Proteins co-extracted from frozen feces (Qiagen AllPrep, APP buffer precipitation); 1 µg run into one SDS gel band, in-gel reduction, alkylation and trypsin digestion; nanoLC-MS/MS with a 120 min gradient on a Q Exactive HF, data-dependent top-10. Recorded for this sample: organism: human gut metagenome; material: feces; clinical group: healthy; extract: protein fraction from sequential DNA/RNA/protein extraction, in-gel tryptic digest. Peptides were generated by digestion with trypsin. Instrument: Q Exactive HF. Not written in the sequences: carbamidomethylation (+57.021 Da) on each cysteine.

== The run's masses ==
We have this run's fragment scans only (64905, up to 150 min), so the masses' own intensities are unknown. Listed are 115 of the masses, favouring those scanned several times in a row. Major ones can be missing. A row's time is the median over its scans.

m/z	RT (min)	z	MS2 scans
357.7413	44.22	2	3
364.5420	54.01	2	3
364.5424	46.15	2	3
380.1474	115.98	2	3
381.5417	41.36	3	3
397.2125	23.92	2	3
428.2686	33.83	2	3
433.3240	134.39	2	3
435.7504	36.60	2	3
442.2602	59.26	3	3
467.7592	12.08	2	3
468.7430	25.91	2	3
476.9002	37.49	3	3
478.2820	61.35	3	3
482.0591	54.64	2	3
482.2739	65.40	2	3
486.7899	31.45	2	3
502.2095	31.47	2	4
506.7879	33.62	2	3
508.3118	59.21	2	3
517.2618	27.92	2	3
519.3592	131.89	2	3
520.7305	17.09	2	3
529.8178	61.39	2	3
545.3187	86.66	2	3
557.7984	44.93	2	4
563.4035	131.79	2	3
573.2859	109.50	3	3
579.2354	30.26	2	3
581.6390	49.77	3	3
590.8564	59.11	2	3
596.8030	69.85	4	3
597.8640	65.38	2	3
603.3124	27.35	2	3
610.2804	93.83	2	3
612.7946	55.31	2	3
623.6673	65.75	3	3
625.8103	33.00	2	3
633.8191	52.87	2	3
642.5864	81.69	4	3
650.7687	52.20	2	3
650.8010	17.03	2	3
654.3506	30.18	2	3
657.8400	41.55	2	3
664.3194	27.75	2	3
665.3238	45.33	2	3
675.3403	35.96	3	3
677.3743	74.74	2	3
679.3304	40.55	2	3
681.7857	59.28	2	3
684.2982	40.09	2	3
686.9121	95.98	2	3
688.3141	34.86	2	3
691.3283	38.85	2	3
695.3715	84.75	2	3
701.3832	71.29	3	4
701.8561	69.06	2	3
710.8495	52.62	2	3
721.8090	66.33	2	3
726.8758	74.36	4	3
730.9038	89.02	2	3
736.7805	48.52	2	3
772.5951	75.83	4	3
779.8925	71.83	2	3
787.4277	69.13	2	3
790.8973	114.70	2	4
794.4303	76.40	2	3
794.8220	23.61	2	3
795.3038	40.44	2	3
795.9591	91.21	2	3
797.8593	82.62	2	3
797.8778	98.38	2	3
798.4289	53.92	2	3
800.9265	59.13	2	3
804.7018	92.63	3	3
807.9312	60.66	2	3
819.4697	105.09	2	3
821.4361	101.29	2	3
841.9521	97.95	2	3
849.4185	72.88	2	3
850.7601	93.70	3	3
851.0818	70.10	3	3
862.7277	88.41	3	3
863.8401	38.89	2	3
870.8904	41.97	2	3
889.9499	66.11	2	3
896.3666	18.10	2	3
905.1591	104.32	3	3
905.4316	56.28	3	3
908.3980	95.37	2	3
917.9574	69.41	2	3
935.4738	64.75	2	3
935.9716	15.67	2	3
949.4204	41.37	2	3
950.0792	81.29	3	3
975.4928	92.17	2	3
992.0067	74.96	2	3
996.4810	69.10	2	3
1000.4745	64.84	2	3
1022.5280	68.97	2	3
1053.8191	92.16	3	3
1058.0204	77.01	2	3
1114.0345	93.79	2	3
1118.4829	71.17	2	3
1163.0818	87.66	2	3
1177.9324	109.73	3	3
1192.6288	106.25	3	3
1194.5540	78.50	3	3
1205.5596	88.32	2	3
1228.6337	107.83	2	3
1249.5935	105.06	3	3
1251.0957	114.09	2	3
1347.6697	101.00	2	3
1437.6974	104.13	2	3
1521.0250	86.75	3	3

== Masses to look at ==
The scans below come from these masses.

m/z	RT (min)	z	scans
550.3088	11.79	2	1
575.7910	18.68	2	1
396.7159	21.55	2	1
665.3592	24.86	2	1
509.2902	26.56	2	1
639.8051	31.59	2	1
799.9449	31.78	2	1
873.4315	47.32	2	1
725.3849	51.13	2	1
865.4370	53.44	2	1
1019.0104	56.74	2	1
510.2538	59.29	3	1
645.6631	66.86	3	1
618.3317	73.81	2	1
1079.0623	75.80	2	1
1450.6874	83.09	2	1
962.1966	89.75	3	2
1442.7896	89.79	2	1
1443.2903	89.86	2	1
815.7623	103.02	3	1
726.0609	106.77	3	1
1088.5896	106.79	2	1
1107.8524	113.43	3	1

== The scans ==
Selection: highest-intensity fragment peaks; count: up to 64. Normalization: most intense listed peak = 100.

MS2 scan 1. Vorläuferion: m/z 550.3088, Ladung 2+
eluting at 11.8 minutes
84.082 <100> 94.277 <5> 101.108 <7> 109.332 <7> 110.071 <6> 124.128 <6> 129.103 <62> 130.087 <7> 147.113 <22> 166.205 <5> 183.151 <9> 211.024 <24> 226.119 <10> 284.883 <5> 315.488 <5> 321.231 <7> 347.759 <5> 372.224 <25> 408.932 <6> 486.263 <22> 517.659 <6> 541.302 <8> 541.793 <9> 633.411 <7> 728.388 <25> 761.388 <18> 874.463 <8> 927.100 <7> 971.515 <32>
Assignment: KPINTSSPQK 0.95
Ions assigned: 84.082 imm(K-NH3), 101.108 a_1, 129.103 y_1-H2O, 130.087 y_1-NH3, 147.113 y_1, 226.119 int(PQ), 321.231 b_3-H2O, 372.224 y_3, 486.263 y_9^2, 541.302 precursor-H2O^2, 541.793 precursor-NH3^2, 728.388 b_7, 761.388 y_7, 874.463 y_8, 971.515 y_9

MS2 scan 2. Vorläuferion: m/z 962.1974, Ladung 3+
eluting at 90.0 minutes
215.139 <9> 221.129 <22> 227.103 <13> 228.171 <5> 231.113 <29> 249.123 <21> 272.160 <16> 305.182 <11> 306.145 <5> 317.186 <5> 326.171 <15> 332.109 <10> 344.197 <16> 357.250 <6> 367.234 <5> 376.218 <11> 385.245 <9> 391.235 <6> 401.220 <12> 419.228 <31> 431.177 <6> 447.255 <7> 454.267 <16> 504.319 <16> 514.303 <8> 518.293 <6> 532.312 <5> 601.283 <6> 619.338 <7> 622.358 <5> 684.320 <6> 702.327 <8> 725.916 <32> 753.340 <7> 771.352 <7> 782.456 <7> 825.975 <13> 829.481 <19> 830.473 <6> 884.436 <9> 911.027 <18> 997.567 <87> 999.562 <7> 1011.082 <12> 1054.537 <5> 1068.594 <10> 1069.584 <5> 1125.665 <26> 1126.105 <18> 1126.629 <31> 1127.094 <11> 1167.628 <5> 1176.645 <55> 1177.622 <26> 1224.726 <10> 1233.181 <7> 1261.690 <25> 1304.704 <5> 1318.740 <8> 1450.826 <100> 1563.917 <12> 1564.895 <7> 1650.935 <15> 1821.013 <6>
Assignment: FTLGITDDVTGLSLPEVKPAPITAAAGTK with an M+1 precursor 0.99
Ions assigned: 215.139 int(TL), 221.129 a_2, 227.103 int(PE), 228.171 int(VK), 231.113 b_2-H2O, 249.123 b_2, 272.160 int(TLG), 305.182 y_3, 326.171 int(PEV), 332.109 int(TDD), 344.197 b_3-H2O, 376.218 y_4, 385.245 int(TLGI), 391.235 a_4, 401.220 b_4-H2O, 419.228 b_4, 431.177 int(TDDV), 447.255 y_5, 454.267 int(PEVK), 504.319 a_5, 514.303 b_5-H2O, 518.293 y_6, 532.312 b_5, 619.338 y_7, 622.358 int(PEVKPA), 725.916 y_15^2, 782.456 y_16^2, 825.975 y_17^2, 829.481 y_9, 911.027 y_19^2, 997.567 y_11, 1011.082 y_21^2, 1068.594 y_22^2, 1125.665 y_12, 1126.105 y_23^2, 1167.628 y_24-H2O^2, 1176.645 y_24^2, 1224.726 y_13, 1233.181 y_25^2, 1261.690 y_26^2, 1450.826 y_15, 1563.917 y_16, 1650.935 y_17

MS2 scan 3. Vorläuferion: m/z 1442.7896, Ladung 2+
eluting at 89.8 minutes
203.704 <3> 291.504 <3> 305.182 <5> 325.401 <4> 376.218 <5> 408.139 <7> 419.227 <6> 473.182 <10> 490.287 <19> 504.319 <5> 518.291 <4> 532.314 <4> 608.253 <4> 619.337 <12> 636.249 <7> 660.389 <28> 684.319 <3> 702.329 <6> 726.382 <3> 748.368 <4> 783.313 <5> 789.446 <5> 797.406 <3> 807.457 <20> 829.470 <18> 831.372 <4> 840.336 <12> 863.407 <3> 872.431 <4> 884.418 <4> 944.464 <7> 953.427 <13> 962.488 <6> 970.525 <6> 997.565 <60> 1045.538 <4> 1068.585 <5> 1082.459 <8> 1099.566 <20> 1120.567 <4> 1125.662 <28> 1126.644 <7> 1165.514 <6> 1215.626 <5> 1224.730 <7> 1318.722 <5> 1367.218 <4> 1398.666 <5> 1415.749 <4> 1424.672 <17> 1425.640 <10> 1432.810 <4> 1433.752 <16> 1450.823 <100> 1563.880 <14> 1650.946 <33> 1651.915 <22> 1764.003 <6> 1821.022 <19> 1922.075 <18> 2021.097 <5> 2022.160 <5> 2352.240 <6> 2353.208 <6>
Assignment: FTLGITDDVTGLSLPEVKPAPITAAAGTK with an M+1 precursor 0.99
Ions assigned: 305.182 y_3, 376.218 y_4, 419.227 b_4, 504.319 a_5, 518.291 y_6, 532.314 b_5, 619.337 y_7, 829.470 y_9, 863.407 b_8, 944.464 b_9-H2O, 962.488 b_9, 997.565 y_11, 1045.538 b_10-H2O, 1068.585 y_22^2, 1120.567 b_11, 1125.662 y_12, 1215.626 b_12-H2O, 1224.730 y_13, 1318.722 b_27^2, 1415.749 b_14-H2O, 1432.810 y_15-H2O, 1433.752 b_14, 1450.823 y_15, 1563.880 y_16, 1650.946 y_17, 1764.003 y_18, 1821.022 y_19, 1922.075 y_20, 2352.240 y_24

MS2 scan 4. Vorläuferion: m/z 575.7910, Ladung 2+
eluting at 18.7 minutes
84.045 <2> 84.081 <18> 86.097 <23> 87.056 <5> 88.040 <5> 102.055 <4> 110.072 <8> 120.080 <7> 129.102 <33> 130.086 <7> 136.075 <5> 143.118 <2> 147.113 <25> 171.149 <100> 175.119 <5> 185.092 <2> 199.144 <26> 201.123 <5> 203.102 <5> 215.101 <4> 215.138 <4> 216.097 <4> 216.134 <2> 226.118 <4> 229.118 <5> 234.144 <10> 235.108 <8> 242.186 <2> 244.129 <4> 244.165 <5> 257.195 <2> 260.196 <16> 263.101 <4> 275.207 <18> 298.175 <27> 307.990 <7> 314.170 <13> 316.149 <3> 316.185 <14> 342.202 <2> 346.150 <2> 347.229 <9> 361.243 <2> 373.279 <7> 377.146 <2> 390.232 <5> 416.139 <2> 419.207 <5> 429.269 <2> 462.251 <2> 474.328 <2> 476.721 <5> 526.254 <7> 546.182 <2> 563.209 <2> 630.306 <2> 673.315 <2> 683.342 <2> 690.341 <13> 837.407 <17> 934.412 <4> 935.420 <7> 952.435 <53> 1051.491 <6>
Assignment: VVDFNGEDKK 0.99
Ions assigned: 84.045 imm(E-H2O), 84.081 imm(K-NH3), 87.056 imm(N), 88.040 imm(D), 102.055 imm(E), 120.080 imm(F), 129.102 y_1-H2O, 130.086 y_1-NH3, 147.113 y_1, 171.149 a_2, 199.144 b_2, 215.101 int(VD), 216.134 int(DK-CO), 235.108 int(DF-CO), 244.129 int(DK), 257.195 y_2-H2O, 263.101 int(DF), 275.207 y_2, 314.170 b_3, 377.146 int(DFN), 390.232 y_3, 416.139 int(NGED), 419.207 y_7^2, 476.721 y_8^2, 526.254 y_9^2, 673.315 y_6-NH3, 690.341 y_6, 837.407 y_7, 952.435 y_8

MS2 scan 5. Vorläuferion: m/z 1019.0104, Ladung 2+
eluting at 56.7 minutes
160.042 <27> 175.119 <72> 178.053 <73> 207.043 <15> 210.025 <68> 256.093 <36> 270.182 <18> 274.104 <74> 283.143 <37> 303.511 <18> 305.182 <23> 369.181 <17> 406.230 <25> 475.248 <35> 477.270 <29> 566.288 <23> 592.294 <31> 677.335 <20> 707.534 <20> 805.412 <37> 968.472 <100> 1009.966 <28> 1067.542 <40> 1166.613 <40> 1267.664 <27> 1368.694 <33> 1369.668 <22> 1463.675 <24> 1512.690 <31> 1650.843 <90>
Assignment: EGSLPANTTVVYNVDATTGK 0.99
Ions assigned: 256.093 b_3-H2O, 274.104 b_3, 283.143 int(PAN), 305.182 y_3, 369.181 b_4-H2O, 406.230 y_4, 477.270 y_5, 592.294 y_6, 805.412 y_8, 968.472 y_9, 1067.542 y_10, 1166.613 y_11, 1267.664 y_12, 1368.694 y_13, 1650.843 y_16

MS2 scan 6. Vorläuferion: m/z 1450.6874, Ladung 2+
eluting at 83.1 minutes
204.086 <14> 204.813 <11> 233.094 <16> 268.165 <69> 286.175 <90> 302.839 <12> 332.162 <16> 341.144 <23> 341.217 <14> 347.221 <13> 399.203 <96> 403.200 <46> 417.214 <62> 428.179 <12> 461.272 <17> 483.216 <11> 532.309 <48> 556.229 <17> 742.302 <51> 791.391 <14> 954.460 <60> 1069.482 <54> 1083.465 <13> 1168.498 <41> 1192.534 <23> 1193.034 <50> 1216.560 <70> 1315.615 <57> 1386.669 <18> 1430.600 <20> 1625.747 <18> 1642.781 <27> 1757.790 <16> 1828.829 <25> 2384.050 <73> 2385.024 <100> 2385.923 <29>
Assignment: AITMVPQDSQADQQAVFDYCVANISK with an M+1 precursor 0.98
Ions assigned: 233.094 int(TM), 268.165 b_3-H2O, 286.175 b_3, 332.162 int(TMV), 341.144 int(PQD), 347.221 y_3, 399.203 b_4-H2O, 417.214 b_4, 461.272 y_4, 532.309 y_5, 556.229 int(PQDSQ), 791.391 y_7, 954.460 y_8, 1069.482 y_9, 1192.534 y_21^2, 1193.034 y_21^2 iso1, 1216.560 y_10, 1315.615 y_11, 1386.669 y_12, 1625.747 y_14-NH3, 1642.781 y_14, 1757.790 y_15, 1828.829 y_16, 2384.050 y_21

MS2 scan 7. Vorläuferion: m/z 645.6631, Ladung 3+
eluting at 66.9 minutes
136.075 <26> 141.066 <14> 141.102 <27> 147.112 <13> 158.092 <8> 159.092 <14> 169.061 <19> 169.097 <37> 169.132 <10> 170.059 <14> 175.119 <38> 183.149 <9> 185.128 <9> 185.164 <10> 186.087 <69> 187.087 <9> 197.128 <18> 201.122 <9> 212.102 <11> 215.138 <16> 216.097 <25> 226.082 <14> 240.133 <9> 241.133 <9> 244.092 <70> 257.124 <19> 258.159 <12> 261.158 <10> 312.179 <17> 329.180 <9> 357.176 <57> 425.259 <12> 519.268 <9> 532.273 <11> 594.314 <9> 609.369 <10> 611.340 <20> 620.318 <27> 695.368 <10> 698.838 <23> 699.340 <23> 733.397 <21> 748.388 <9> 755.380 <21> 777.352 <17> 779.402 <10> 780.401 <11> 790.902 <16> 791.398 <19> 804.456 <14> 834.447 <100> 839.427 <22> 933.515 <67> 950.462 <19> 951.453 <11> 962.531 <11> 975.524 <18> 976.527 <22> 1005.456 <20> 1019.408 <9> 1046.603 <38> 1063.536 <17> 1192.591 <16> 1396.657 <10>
Assignment: ANAPALGFELDSHWIHR with an M+1 precursor 0.99
Ions assigned: 158.092 a_2, 159.092 imm(W), 169.061 b_2-NH3, 175.119 y_1, 186.087 b_2, 240.133 int(APA), 257.124 b_3, 312.179 y_2, 425.259 y_3, 532.273 y_8^2, 594.314 y_4-NH3, 611.340 y_4, 698.838 y_11^2, 699.340 y_11^2 iso1, 748.388 y_5, 755.380 y_12^2, 790.902 y_13^2, 791.398 y_13^2 iso1, 839.427 y_14^2, 950.462 y_7, 1063.536 y_8, 1192.591 y_9, 1396.657 y_11

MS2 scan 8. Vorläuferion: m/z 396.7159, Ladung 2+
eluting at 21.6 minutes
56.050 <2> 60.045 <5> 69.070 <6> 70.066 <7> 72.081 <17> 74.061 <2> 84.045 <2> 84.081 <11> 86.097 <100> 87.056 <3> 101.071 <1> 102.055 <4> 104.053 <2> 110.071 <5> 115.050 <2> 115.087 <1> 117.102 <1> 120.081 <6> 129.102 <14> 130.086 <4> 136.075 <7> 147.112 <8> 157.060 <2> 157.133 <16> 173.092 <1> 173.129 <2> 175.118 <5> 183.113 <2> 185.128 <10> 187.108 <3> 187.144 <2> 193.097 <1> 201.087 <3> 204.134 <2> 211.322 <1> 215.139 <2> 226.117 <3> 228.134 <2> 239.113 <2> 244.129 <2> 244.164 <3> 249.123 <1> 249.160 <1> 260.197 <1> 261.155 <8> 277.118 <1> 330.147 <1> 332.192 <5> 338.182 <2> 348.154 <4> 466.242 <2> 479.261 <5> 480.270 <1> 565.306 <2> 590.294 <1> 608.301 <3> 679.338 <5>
Assignment: IAEFANK 0.95
Ions assigned: 84.045 imm(E-H2O), 84.081 imm(K-NH3), 86.097 imm(L/I), 87.056 imm(N), 102.055 imm(E), 120.081 imm(F), 129.102 y_1-H2O, 130.086 y_1-NH3, 147.112 y_1, 157.133 a_2, 173.092 int(AE-CO), 185.128 b_2, 201.087 int(AE), 244.129 y_2-NH3, 249.123 int(EF-CO), 261.155 y_2, 277.118 int(EF), 330.147 int(AEF-H2O), 332.192 y_3, 348.154 int(AEF), 479.261 y_4, 590.294 y_5-H2O, 608.301 y_5, 679.338 y_6

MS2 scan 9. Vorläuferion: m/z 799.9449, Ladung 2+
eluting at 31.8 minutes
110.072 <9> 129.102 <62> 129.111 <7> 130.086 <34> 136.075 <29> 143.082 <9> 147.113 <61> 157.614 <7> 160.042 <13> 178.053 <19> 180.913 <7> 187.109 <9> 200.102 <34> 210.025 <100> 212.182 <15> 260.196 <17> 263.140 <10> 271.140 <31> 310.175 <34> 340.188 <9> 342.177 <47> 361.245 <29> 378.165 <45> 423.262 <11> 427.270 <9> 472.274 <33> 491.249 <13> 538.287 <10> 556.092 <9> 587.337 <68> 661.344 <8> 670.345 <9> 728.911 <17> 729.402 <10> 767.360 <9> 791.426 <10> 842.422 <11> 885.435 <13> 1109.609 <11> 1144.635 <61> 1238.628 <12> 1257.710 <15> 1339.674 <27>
Assignment: AAGAAIGSSRPVAETLK 0.99
Ions assigned: 129.102 y_1-H2O, 130.086 y_1-NH3, 143.082 b_2, 147.113 y_1, 200.102 b_3, 260.196 y_2, 271.140 b_4, 342.177 b_5, 361.245 y_3, 472.274 y_4-H2O, 661.344 b_15-H2O^2, 670.345 b_15^2, 728.911 y_15^2, 791.426 precursor-NH3^2, 1109.609 b_13, 1144.635 y_11, 1238.628 b_14, 1257.710 y_12, 1339.674 b_15

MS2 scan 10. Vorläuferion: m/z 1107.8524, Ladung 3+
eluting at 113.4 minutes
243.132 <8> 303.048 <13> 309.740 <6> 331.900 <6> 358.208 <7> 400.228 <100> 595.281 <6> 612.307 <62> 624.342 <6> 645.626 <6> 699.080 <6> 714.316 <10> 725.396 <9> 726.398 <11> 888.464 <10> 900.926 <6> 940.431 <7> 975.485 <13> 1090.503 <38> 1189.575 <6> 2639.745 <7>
Assignment: ALEDPMGPWGDKIMELMDTVDSYIPDPQR with an M+2 precursor 0.90
Ions assigned: 243.132 int(LE), 400.228 y_3, 595.281 y_5-NH3, 612.307 y_5, 714.316 b_7, 725.396 y_6, 726.398 y_6 iso1, 888.464 y_7, 975.485 y_8, 1090.503 y_9, 1189.575 y_10

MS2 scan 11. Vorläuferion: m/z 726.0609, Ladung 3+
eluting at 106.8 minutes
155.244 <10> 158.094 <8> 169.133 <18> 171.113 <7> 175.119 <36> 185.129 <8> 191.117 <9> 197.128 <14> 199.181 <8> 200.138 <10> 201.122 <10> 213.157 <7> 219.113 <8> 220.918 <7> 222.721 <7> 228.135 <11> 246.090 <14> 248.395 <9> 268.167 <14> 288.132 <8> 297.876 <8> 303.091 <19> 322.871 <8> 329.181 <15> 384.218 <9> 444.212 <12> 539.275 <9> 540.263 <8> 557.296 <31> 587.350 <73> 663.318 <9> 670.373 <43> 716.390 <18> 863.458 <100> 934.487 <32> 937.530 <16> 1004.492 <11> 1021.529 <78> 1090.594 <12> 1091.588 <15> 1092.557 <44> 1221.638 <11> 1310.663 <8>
Assignment: ITNIDIPVAFASAFEGEIIR 0.99
Ions assigned: 158.094 y_1-NH3, 171.113 int(VA), 175.119 y_1, 191.117 int(AF-CO), 197.128 b_2-H2O, 200.138 int(NI-CO), 219.113 int(AF), 228.135 int(NI), 268.167 int(PVA), 329.181 b_3, 539.275 b_5-H2O, 540.263 b_5-NH3, 557.296 b_5, 587.350 y_5, 670.373 b_6, 716.390 y_6, 863.458 y_7, 934.487 y_8, 937.530 b_9, 1004.492 y_9-NH3, 1021.529 y_9, 1092.557 y_10, 1221.638 y_11-H2O, 1310.663 y_12

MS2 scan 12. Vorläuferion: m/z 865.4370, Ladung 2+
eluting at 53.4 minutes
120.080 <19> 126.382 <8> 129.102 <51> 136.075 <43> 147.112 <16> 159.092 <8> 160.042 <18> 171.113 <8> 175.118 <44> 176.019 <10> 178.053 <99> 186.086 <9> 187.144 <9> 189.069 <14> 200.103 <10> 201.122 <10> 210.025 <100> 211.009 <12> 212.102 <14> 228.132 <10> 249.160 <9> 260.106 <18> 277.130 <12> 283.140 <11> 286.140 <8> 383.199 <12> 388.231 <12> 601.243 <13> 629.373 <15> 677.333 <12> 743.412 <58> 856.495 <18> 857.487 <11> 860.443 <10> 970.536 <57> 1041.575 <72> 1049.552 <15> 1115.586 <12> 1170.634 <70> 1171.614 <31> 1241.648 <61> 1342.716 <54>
Assignment: MGAQTAEANINAGIAAAR 0.99
Ions assigned: 171.113 int(GI), 175.118 y_1, 186.086 int(AN), 189.069 b_2, 200.103 int(AQ), 228.132 int(NI), 260.106 b_3, 388.231 y_4, 629.373 y_7, 743.412 y_8, 856.495 y_9, 970.536 y_10, 1041.575 y_11, 1170.634 y_12, 1241.648 y_13, 1342.716 y_14

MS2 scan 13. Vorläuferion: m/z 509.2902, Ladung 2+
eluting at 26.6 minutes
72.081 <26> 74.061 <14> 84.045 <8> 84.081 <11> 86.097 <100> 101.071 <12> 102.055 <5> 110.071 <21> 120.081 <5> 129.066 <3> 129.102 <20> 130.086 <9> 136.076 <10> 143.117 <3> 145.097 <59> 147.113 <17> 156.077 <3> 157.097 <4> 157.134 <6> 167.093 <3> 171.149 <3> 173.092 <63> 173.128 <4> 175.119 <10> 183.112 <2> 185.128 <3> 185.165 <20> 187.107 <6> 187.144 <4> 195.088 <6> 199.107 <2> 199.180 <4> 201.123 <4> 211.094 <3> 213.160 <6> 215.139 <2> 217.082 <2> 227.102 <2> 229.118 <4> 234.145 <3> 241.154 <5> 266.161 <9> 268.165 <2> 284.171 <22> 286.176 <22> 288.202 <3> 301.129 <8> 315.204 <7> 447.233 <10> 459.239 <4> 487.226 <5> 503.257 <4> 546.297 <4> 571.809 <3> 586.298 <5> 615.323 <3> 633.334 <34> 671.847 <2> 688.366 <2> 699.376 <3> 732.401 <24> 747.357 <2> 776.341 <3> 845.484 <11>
Assignment: TALVSVYHK 0.99
Ions assigned: 72.081 imm(V), 74.061 a_1, 84.081 imm(K-NH3), 86.097 imm(L/I), 110.071 imm(H), 129.102 y_1-H2O, 130.086 y_1-NH3, 136.076 imm(Y), 145.097 a_2, 147.113 y_1, 157.134 int(AL-CO), 173.092 b_2, 185.128 int(AL), 185.165 int(LV-CO), 187.107 int(VS), 213.160 int(LV), 266.161 y_2-H2O, 268.165 b_3-H2O, 284.171 y_2, 286.176 b_3, 301.129 int(YH), 447.233 y_3, 487.226 int(SVYH), 546.297 y_4, 615.323 y_5-H2O, 633.334 y_5, 732.401 y_6, 845.484 y_7

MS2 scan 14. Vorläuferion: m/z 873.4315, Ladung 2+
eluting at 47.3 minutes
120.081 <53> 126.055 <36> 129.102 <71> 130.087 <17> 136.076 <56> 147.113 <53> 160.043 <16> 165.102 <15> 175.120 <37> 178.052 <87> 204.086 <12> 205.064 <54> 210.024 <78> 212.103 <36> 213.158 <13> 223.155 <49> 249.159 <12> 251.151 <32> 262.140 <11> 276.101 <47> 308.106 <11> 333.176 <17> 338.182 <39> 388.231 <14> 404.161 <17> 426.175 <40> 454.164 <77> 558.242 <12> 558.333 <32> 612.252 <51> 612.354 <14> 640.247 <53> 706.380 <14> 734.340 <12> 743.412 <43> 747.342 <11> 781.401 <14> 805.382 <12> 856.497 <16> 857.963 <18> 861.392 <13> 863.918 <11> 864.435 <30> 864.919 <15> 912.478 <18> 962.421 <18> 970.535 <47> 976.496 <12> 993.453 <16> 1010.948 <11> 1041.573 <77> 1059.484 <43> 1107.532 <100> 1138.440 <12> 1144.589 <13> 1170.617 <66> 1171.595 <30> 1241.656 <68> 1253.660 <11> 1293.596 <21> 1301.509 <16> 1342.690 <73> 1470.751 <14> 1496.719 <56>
Compared with scan 12, this peptide measures about 15.99 Da heavier. The peaks in common include scan 12's y_4, y_8, y_9, y_10, y_11, y_12, y_13 and y_14. Moved by the same mass: scan 12's b_2 to 205.064, b_3 to 276.101.
Assignment: M(+15.99)GAQTAEANINAGIAAAR 0.99
Ions assigned: 175.120 y_1, 205.064 b_2, 212.103 b_3-CH4SO, 276.101 b_3, 388.231 y_4, 404.161 b_4, 558.242 b_6-H2O, 558.333 y_6, 612.354 y_7-NH3, 743.412 y_8, 856.497 y_9, 864.435 precursor-H2O^2, 864.919 precursor-NH3^2, 970.535 y_10, 1041.573 y_11, 1170.617 y_12, 1241.656 y_13, 1342.690 y_14, 1470.751 y_15

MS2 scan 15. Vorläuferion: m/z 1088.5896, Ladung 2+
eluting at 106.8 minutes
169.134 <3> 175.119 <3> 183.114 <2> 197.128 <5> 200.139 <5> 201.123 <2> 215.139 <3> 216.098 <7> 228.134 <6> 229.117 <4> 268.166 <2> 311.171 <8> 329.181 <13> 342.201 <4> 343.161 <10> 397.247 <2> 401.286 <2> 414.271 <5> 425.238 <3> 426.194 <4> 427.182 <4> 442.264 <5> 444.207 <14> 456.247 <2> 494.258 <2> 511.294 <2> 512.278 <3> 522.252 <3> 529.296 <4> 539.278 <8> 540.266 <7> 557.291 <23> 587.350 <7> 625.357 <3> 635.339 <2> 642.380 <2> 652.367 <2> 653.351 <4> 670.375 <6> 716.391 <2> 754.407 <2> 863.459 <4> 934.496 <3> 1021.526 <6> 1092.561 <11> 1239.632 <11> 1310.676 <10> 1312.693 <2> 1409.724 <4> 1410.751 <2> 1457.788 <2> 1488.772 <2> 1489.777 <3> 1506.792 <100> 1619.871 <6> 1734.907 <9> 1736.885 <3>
Same neutral mass as scan 11, at another charge and at about the same time. Recurring here: scan 11's y_1, y_5, y_6, y_7, y_8, y_9, y_10 and y_12.
Assignment: ITNIDIPVAFASAFEGEIIR 0.99
Ions assigned: 175.119 y_1, 197.128 b_2-H2O, 200.139 int(NI-CO), 201.123 int(ID-CO), 215.139 b_2, 216.098 int(TN), 228.134 int(NI), 229.117 int(ID), 268.166 int(PVA), 311.171 b_3-H2O, 329.181 b_3, 342.201 int(IDI), 343.161 int(NID), 401.286 y_3, 414.271 a_4, 425.238 b_4-NH3, 442.264 b_4, 444.207 int(TNID), 456.247 int(NIDI), 529.296 a_5, 539.278 b_5-H2O, 540.266 b_5-NH3, 557.291 b_5, 587.350 y_5, 642.380 a_6, 652.367 b_6-H2O, 653.351 b_6-NH3, 670.375 b_6, 716.391 y_6, 863.459 y_7, 934.496 y_8, 1021.526 y_9, 1092.561 y_10, 1239.632 y_11, 1310.676 y_12, 1409.724 y_13, 1488.772 y_14-H2O, 1489.777 y_14-NH3, 1506.792 y_14, 1619.871 y_15, 1734.907 y_16

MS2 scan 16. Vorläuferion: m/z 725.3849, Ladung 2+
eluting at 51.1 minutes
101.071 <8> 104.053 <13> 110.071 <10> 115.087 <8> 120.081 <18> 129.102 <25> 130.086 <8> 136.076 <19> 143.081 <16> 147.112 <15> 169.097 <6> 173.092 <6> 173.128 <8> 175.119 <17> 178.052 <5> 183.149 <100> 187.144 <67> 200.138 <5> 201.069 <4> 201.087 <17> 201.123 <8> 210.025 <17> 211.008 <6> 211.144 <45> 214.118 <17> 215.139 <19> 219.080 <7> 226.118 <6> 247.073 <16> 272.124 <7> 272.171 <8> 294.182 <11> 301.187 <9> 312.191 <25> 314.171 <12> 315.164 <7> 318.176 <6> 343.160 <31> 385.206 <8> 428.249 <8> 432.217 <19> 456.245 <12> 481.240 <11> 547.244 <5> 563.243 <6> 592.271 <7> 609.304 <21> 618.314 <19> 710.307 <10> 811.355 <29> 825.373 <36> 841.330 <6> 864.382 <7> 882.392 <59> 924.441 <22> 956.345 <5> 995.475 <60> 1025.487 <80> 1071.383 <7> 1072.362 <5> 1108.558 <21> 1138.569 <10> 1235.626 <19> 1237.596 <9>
Assignment: TLPITVTDQYGNK 0.99
Ions assigned: 101.071 imm(Q), 129.102 y_1-H2O, 130.086 y_1-NH3, 136.076 imm(Y), 147.112 y_1, 187.144 a_2, 215.139 b_2, 294.182 b_3-H2O, 312.191 b_3, 318.176 y_3, 481.240 y_4, 592.271 y_5-NH3, 609.304 y_5, 618.314 y_11^2, 825.373 y_7, 924.441 y_8, 1025.487 y_9, 1138.569 y_10, 1235.626 y_11

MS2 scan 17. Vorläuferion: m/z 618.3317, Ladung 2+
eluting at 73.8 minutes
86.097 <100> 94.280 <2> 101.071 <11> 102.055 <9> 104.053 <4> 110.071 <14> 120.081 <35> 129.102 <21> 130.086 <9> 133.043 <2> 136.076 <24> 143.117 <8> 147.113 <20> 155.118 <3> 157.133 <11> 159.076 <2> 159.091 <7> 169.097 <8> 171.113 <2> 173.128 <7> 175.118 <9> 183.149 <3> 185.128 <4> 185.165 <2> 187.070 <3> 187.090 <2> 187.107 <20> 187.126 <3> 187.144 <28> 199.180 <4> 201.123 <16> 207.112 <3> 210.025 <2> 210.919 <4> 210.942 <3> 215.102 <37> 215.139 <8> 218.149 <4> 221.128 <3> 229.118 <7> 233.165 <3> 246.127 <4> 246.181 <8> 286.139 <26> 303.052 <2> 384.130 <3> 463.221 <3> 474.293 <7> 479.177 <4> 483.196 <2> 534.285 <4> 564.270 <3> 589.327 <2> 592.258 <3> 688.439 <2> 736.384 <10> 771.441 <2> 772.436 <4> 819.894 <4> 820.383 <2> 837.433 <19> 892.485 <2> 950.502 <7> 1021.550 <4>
Assignment: VDALTFDDIVK 0.99
Ions assigned: 86.097 imm(L/I), 120.081 imm(F), 129.102 y_1-H2O, 130.086 y_1-NH3, 147.113 y_1, 157.133 int(AL-CO), 159.076 int(DA-CO), 185.128 int(AL), 187.070 int(DA), 187.107 a_2, 187.144 int(LT-CO), 201.123 int(DI-CO), 215.102 b_2, 215.139 int(LT), 229.118 int(DI), 246.181 y_2, 286.139 b_3, 474.293 y_4, 479.177 int(TFDD), 589.327 y_5, 736.384 y_6, 837.433 y_7, 1021.550 y_9

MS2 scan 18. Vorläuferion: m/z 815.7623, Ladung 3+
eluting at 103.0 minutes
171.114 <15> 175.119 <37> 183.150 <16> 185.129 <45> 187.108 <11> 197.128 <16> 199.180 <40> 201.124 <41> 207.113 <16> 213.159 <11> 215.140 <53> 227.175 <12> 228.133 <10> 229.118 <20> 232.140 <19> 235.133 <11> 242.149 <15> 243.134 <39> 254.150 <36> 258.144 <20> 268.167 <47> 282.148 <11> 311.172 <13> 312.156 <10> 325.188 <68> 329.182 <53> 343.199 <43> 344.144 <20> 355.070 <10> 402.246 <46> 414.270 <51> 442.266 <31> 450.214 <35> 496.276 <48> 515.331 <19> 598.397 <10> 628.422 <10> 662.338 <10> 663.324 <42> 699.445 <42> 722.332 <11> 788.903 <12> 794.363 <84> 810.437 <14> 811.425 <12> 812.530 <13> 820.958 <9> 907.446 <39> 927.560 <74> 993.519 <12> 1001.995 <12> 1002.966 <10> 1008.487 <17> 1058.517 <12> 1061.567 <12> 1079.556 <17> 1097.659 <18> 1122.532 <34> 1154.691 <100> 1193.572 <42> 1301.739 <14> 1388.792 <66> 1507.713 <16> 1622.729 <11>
Assignment: AISAVPGIIDGSGIANTLMNVGSMR with an M+1 precursor 0.99
Ions assigned: 175.119 y_1, 185.129 b_2, 242.149 int(GIA), 254.150 b_3-H2O, 258.144 int(SAV), 268.167 int(AVP), 311.172 int(NTL-H2O), 325.188 b_4-H2O, 329.182 int(NTL), 343.199 b_4, 414.270 a_5, 442.266 b_5, 450.214 y_4, 496.276 int(PGIID), 663.324 y_6, 794.363 y_7, 907.446 y_8, 1001.995 y_20^2, 1008.487 y_9, 1122.532 y_10, 1193.572 y_11, 1507.713 y_15

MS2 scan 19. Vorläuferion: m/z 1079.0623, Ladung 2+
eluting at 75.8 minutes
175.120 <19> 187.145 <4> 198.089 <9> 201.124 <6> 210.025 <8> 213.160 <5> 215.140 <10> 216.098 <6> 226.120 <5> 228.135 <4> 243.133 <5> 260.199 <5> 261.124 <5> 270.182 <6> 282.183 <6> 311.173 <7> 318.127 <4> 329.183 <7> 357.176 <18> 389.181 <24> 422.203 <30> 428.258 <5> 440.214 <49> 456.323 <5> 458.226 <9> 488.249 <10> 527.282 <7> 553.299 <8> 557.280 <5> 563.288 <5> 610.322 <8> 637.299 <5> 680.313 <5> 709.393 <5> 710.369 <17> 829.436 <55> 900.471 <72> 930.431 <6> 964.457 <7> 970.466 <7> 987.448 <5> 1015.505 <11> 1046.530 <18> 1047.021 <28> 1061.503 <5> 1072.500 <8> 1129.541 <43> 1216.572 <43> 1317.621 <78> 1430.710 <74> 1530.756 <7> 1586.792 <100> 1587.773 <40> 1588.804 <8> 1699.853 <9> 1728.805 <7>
Assignment: EINTIGVLTSGGDAPGMNAAIR 0.90
Ions assigned: 175.120 y_1, 198.089 int(NT-H2O), 213.160 int(VL), 215.140 a_2, 216.098 int(NT), 226.120 int(APG), 228.135 int(IN), 243.133 b_2, 270.182 int(IGV), 329.183 a_3, 357.176 b_3, 440.214 b_4-H2O, 458.226 b_4, 553.299 b_5-H2O, 610.322 b_6-H2O, 709.393 b_7-H2O, 710.369 b_7-NH3, 829.436 y_8, 900.471 y_9, 1015.505 y_10, 1129.541 y_12, 1216.572 y_13, 1317.621 y_14, 1430.710 y_15, 1586.792 y_17

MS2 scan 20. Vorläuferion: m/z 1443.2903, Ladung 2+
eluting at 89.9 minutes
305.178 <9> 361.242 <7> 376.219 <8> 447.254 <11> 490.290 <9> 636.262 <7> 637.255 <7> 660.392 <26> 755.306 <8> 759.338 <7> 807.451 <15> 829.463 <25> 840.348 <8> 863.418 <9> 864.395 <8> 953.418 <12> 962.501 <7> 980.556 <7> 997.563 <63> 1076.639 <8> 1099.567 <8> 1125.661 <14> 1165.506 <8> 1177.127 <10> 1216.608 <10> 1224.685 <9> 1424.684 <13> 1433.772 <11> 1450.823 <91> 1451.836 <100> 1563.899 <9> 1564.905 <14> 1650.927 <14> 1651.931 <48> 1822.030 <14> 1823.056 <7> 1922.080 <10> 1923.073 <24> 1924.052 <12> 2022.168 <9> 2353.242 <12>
Assignment: FTLGITDDVTGLSLPEVKPAPITAAAGTK with an M+2 precursor 0.90
Ions assigned: 305.178 y_3, 376.219 y_4, 447.254 y_5, 829.463 y_9, 863.418 b_8, 962.501 b_9, 980.556 y_11-NH3, 997.563 y_11, 1125.661 y_12, 1224.685 y_25-NH3^2, 1433.772 b_14, 1450.823 y_15, 1451.836 y_15 iso1, 1563.899 y_16, 1564.905 y_16 iso1, 1650.927 y_17, 1651.931 y_17 iso1, 1922.080 y_20, 1923.073 y_20 iso1

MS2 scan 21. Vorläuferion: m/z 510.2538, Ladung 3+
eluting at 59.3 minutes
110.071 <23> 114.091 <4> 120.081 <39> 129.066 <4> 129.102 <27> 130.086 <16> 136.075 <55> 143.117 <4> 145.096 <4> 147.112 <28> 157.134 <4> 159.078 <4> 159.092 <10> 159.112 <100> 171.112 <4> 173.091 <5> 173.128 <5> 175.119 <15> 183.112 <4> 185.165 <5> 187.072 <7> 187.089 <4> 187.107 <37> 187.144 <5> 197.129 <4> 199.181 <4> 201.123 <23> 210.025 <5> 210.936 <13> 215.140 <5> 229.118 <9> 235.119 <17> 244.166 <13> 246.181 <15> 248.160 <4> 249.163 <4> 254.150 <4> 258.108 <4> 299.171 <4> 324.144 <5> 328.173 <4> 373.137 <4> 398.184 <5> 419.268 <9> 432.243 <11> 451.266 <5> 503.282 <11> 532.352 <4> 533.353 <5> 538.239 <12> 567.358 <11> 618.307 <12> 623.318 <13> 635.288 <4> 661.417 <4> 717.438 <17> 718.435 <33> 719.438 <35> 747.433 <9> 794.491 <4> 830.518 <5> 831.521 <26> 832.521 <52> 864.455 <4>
Assignment: YPHWVDLDAGEVK 0.99
Ions assigned: 110.071 imm(H), 129.102 y_1-H2O, 130.086 y_1-NH3, 136.075 imm(Y), 147.112 y_1, 159.092 imm(W), 246.181 y_2, 258.108 int(AGE), 373.137 int(DAGE), 398.184 b_3, 432.243 y_4, 503.282 y_5, 538.239 int(HWVD), 618.307 y_6, 635.288 int(PHWVD)

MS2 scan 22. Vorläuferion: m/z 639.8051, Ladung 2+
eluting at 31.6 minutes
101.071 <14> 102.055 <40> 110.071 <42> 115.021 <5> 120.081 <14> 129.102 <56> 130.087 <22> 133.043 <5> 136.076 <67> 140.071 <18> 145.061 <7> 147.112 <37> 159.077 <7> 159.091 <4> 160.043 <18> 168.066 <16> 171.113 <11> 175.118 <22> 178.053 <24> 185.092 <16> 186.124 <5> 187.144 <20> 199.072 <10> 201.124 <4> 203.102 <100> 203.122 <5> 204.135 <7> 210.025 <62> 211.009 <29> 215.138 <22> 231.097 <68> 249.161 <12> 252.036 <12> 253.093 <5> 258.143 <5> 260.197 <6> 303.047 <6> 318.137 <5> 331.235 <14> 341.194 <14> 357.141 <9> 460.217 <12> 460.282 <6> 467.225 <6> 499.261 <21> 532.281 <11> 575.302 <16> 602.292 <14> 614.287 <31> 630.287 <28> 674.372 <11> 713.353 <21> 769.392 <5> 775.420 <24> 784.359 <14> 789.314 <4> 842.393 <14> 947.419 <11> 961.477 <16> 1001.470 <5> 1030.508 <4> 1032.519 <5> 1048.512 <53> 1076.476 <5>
Assignment: TESGETVDEALK 0.99
Ions assigned: 102.055 imm(E), 129.102 y_1-H2O, 130.087 y_1-NH3, 147.112 y_1, 203.102 a_2, 231.097 b_2, 260.197 y_2, 331.235 y_3, 357.141 b_4-H2O, 460.282 y_4, 575.302 y_5, 674.372 y_6, 775.420 y_7, 961.477 y_9, 1030.508 y_10-H2O, 1048.512 y_10

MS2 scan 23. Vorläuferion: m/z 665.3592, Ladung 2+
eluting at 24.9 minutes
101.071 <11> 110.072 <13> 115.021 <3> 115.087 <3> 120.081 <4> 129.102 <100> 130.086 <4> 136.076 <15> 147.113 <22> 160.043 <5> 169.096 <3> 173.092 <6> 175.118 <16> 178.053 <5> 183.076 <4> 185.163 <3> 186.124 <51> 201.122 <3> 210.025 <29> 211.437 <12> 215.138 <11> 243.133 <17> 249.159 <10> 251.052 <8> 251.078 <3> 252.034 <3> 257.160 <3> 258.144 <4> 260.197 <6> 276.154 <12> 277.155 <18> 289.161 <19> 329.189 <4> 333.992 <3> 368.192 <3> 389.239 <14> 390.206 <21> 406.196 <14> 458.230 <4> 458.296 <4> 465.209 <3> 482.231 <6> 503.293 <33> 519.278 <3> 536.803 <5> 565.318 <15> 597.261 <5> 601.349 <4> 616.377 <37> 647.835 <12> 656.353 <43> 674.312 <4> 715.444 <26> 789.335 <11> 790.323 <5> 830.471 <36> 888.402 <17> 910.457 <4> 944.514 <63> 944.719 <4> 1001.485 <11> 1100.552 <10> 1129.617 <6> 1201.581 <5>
Assignment: EAGKNDVILTGGR 0.99
Ions assigned: 173.092 a_2, 175.118 y_1, 183.076 b_2-H2O, 257.160 int(AGK), 289.161 y_3, 368.192 b_4-H2O, 390.206 y_4, 482.231 b_5-H2O, 503.293 y_5, 536.803 y_10^2, 565.318 y_11^2, 597.261 b_6-H2O, 616.377 y_6, 656.353 precursor-H2O^2, 715.444 y_7, 830.471 y_8, 944.514 y_9

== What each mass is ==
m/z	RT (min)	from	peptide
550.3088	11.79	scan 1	KPINTSSPQK
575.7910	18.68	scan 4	VVDFNGEDKK
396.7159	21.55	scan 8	IAEFANK
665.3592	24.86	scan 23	EAGKNDVILTGGR
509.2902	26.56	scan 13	TALVSVYHK
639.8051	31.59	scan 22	TESGETVDEALK
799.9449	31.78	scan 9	AAGAAIGSSRPVAETLK
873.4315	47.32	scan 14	M(+15.99)GAQTAEANINAGIAAAR
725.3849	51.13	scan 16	TLPITVTDQYGNK
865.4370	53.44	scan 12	MGAQTAEANINAGIAAAR
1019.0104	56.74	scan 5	EGSLPANTTVVYNVDATTGK
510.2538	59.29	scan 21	YPHWVDLDAGEVK
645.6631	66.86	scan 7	ANAPALGFELDSHWIHR with an M+1 precursor
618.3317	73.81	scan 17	VDALTFDDIVK
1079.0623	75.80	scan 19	EINTIGVLTSGGDAPGMNAAIR
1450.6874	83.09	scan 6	AITMVPQDSQADQQAVFDYCVANISK with an M+1 precursor
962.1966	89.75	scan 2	FTLGITDDVTGLSLPEVKPAPITAAAGTK with an M+1 precursor
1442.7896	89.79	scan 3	FTLGITDDVTGLSLPEVKPAPITAAAGTK with an M+1 precursor
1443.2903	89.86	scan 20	FTLGITDDVTGLSLPEVKPAPITAAAGTK with an M+2 precursor
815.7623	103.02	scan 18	AISAVPGIIDGSGIANTLMNVGSMR with an M+1 precursor
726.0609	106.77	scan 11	ITNIDIPVAFASAFEGEIIR
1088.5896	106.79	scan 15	ITNIDIPVAFASAFEGEIIR
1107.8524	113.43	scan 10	ALEDPMGPWGDKIMELMDTVDSYIPDPQR with an M+2 precursor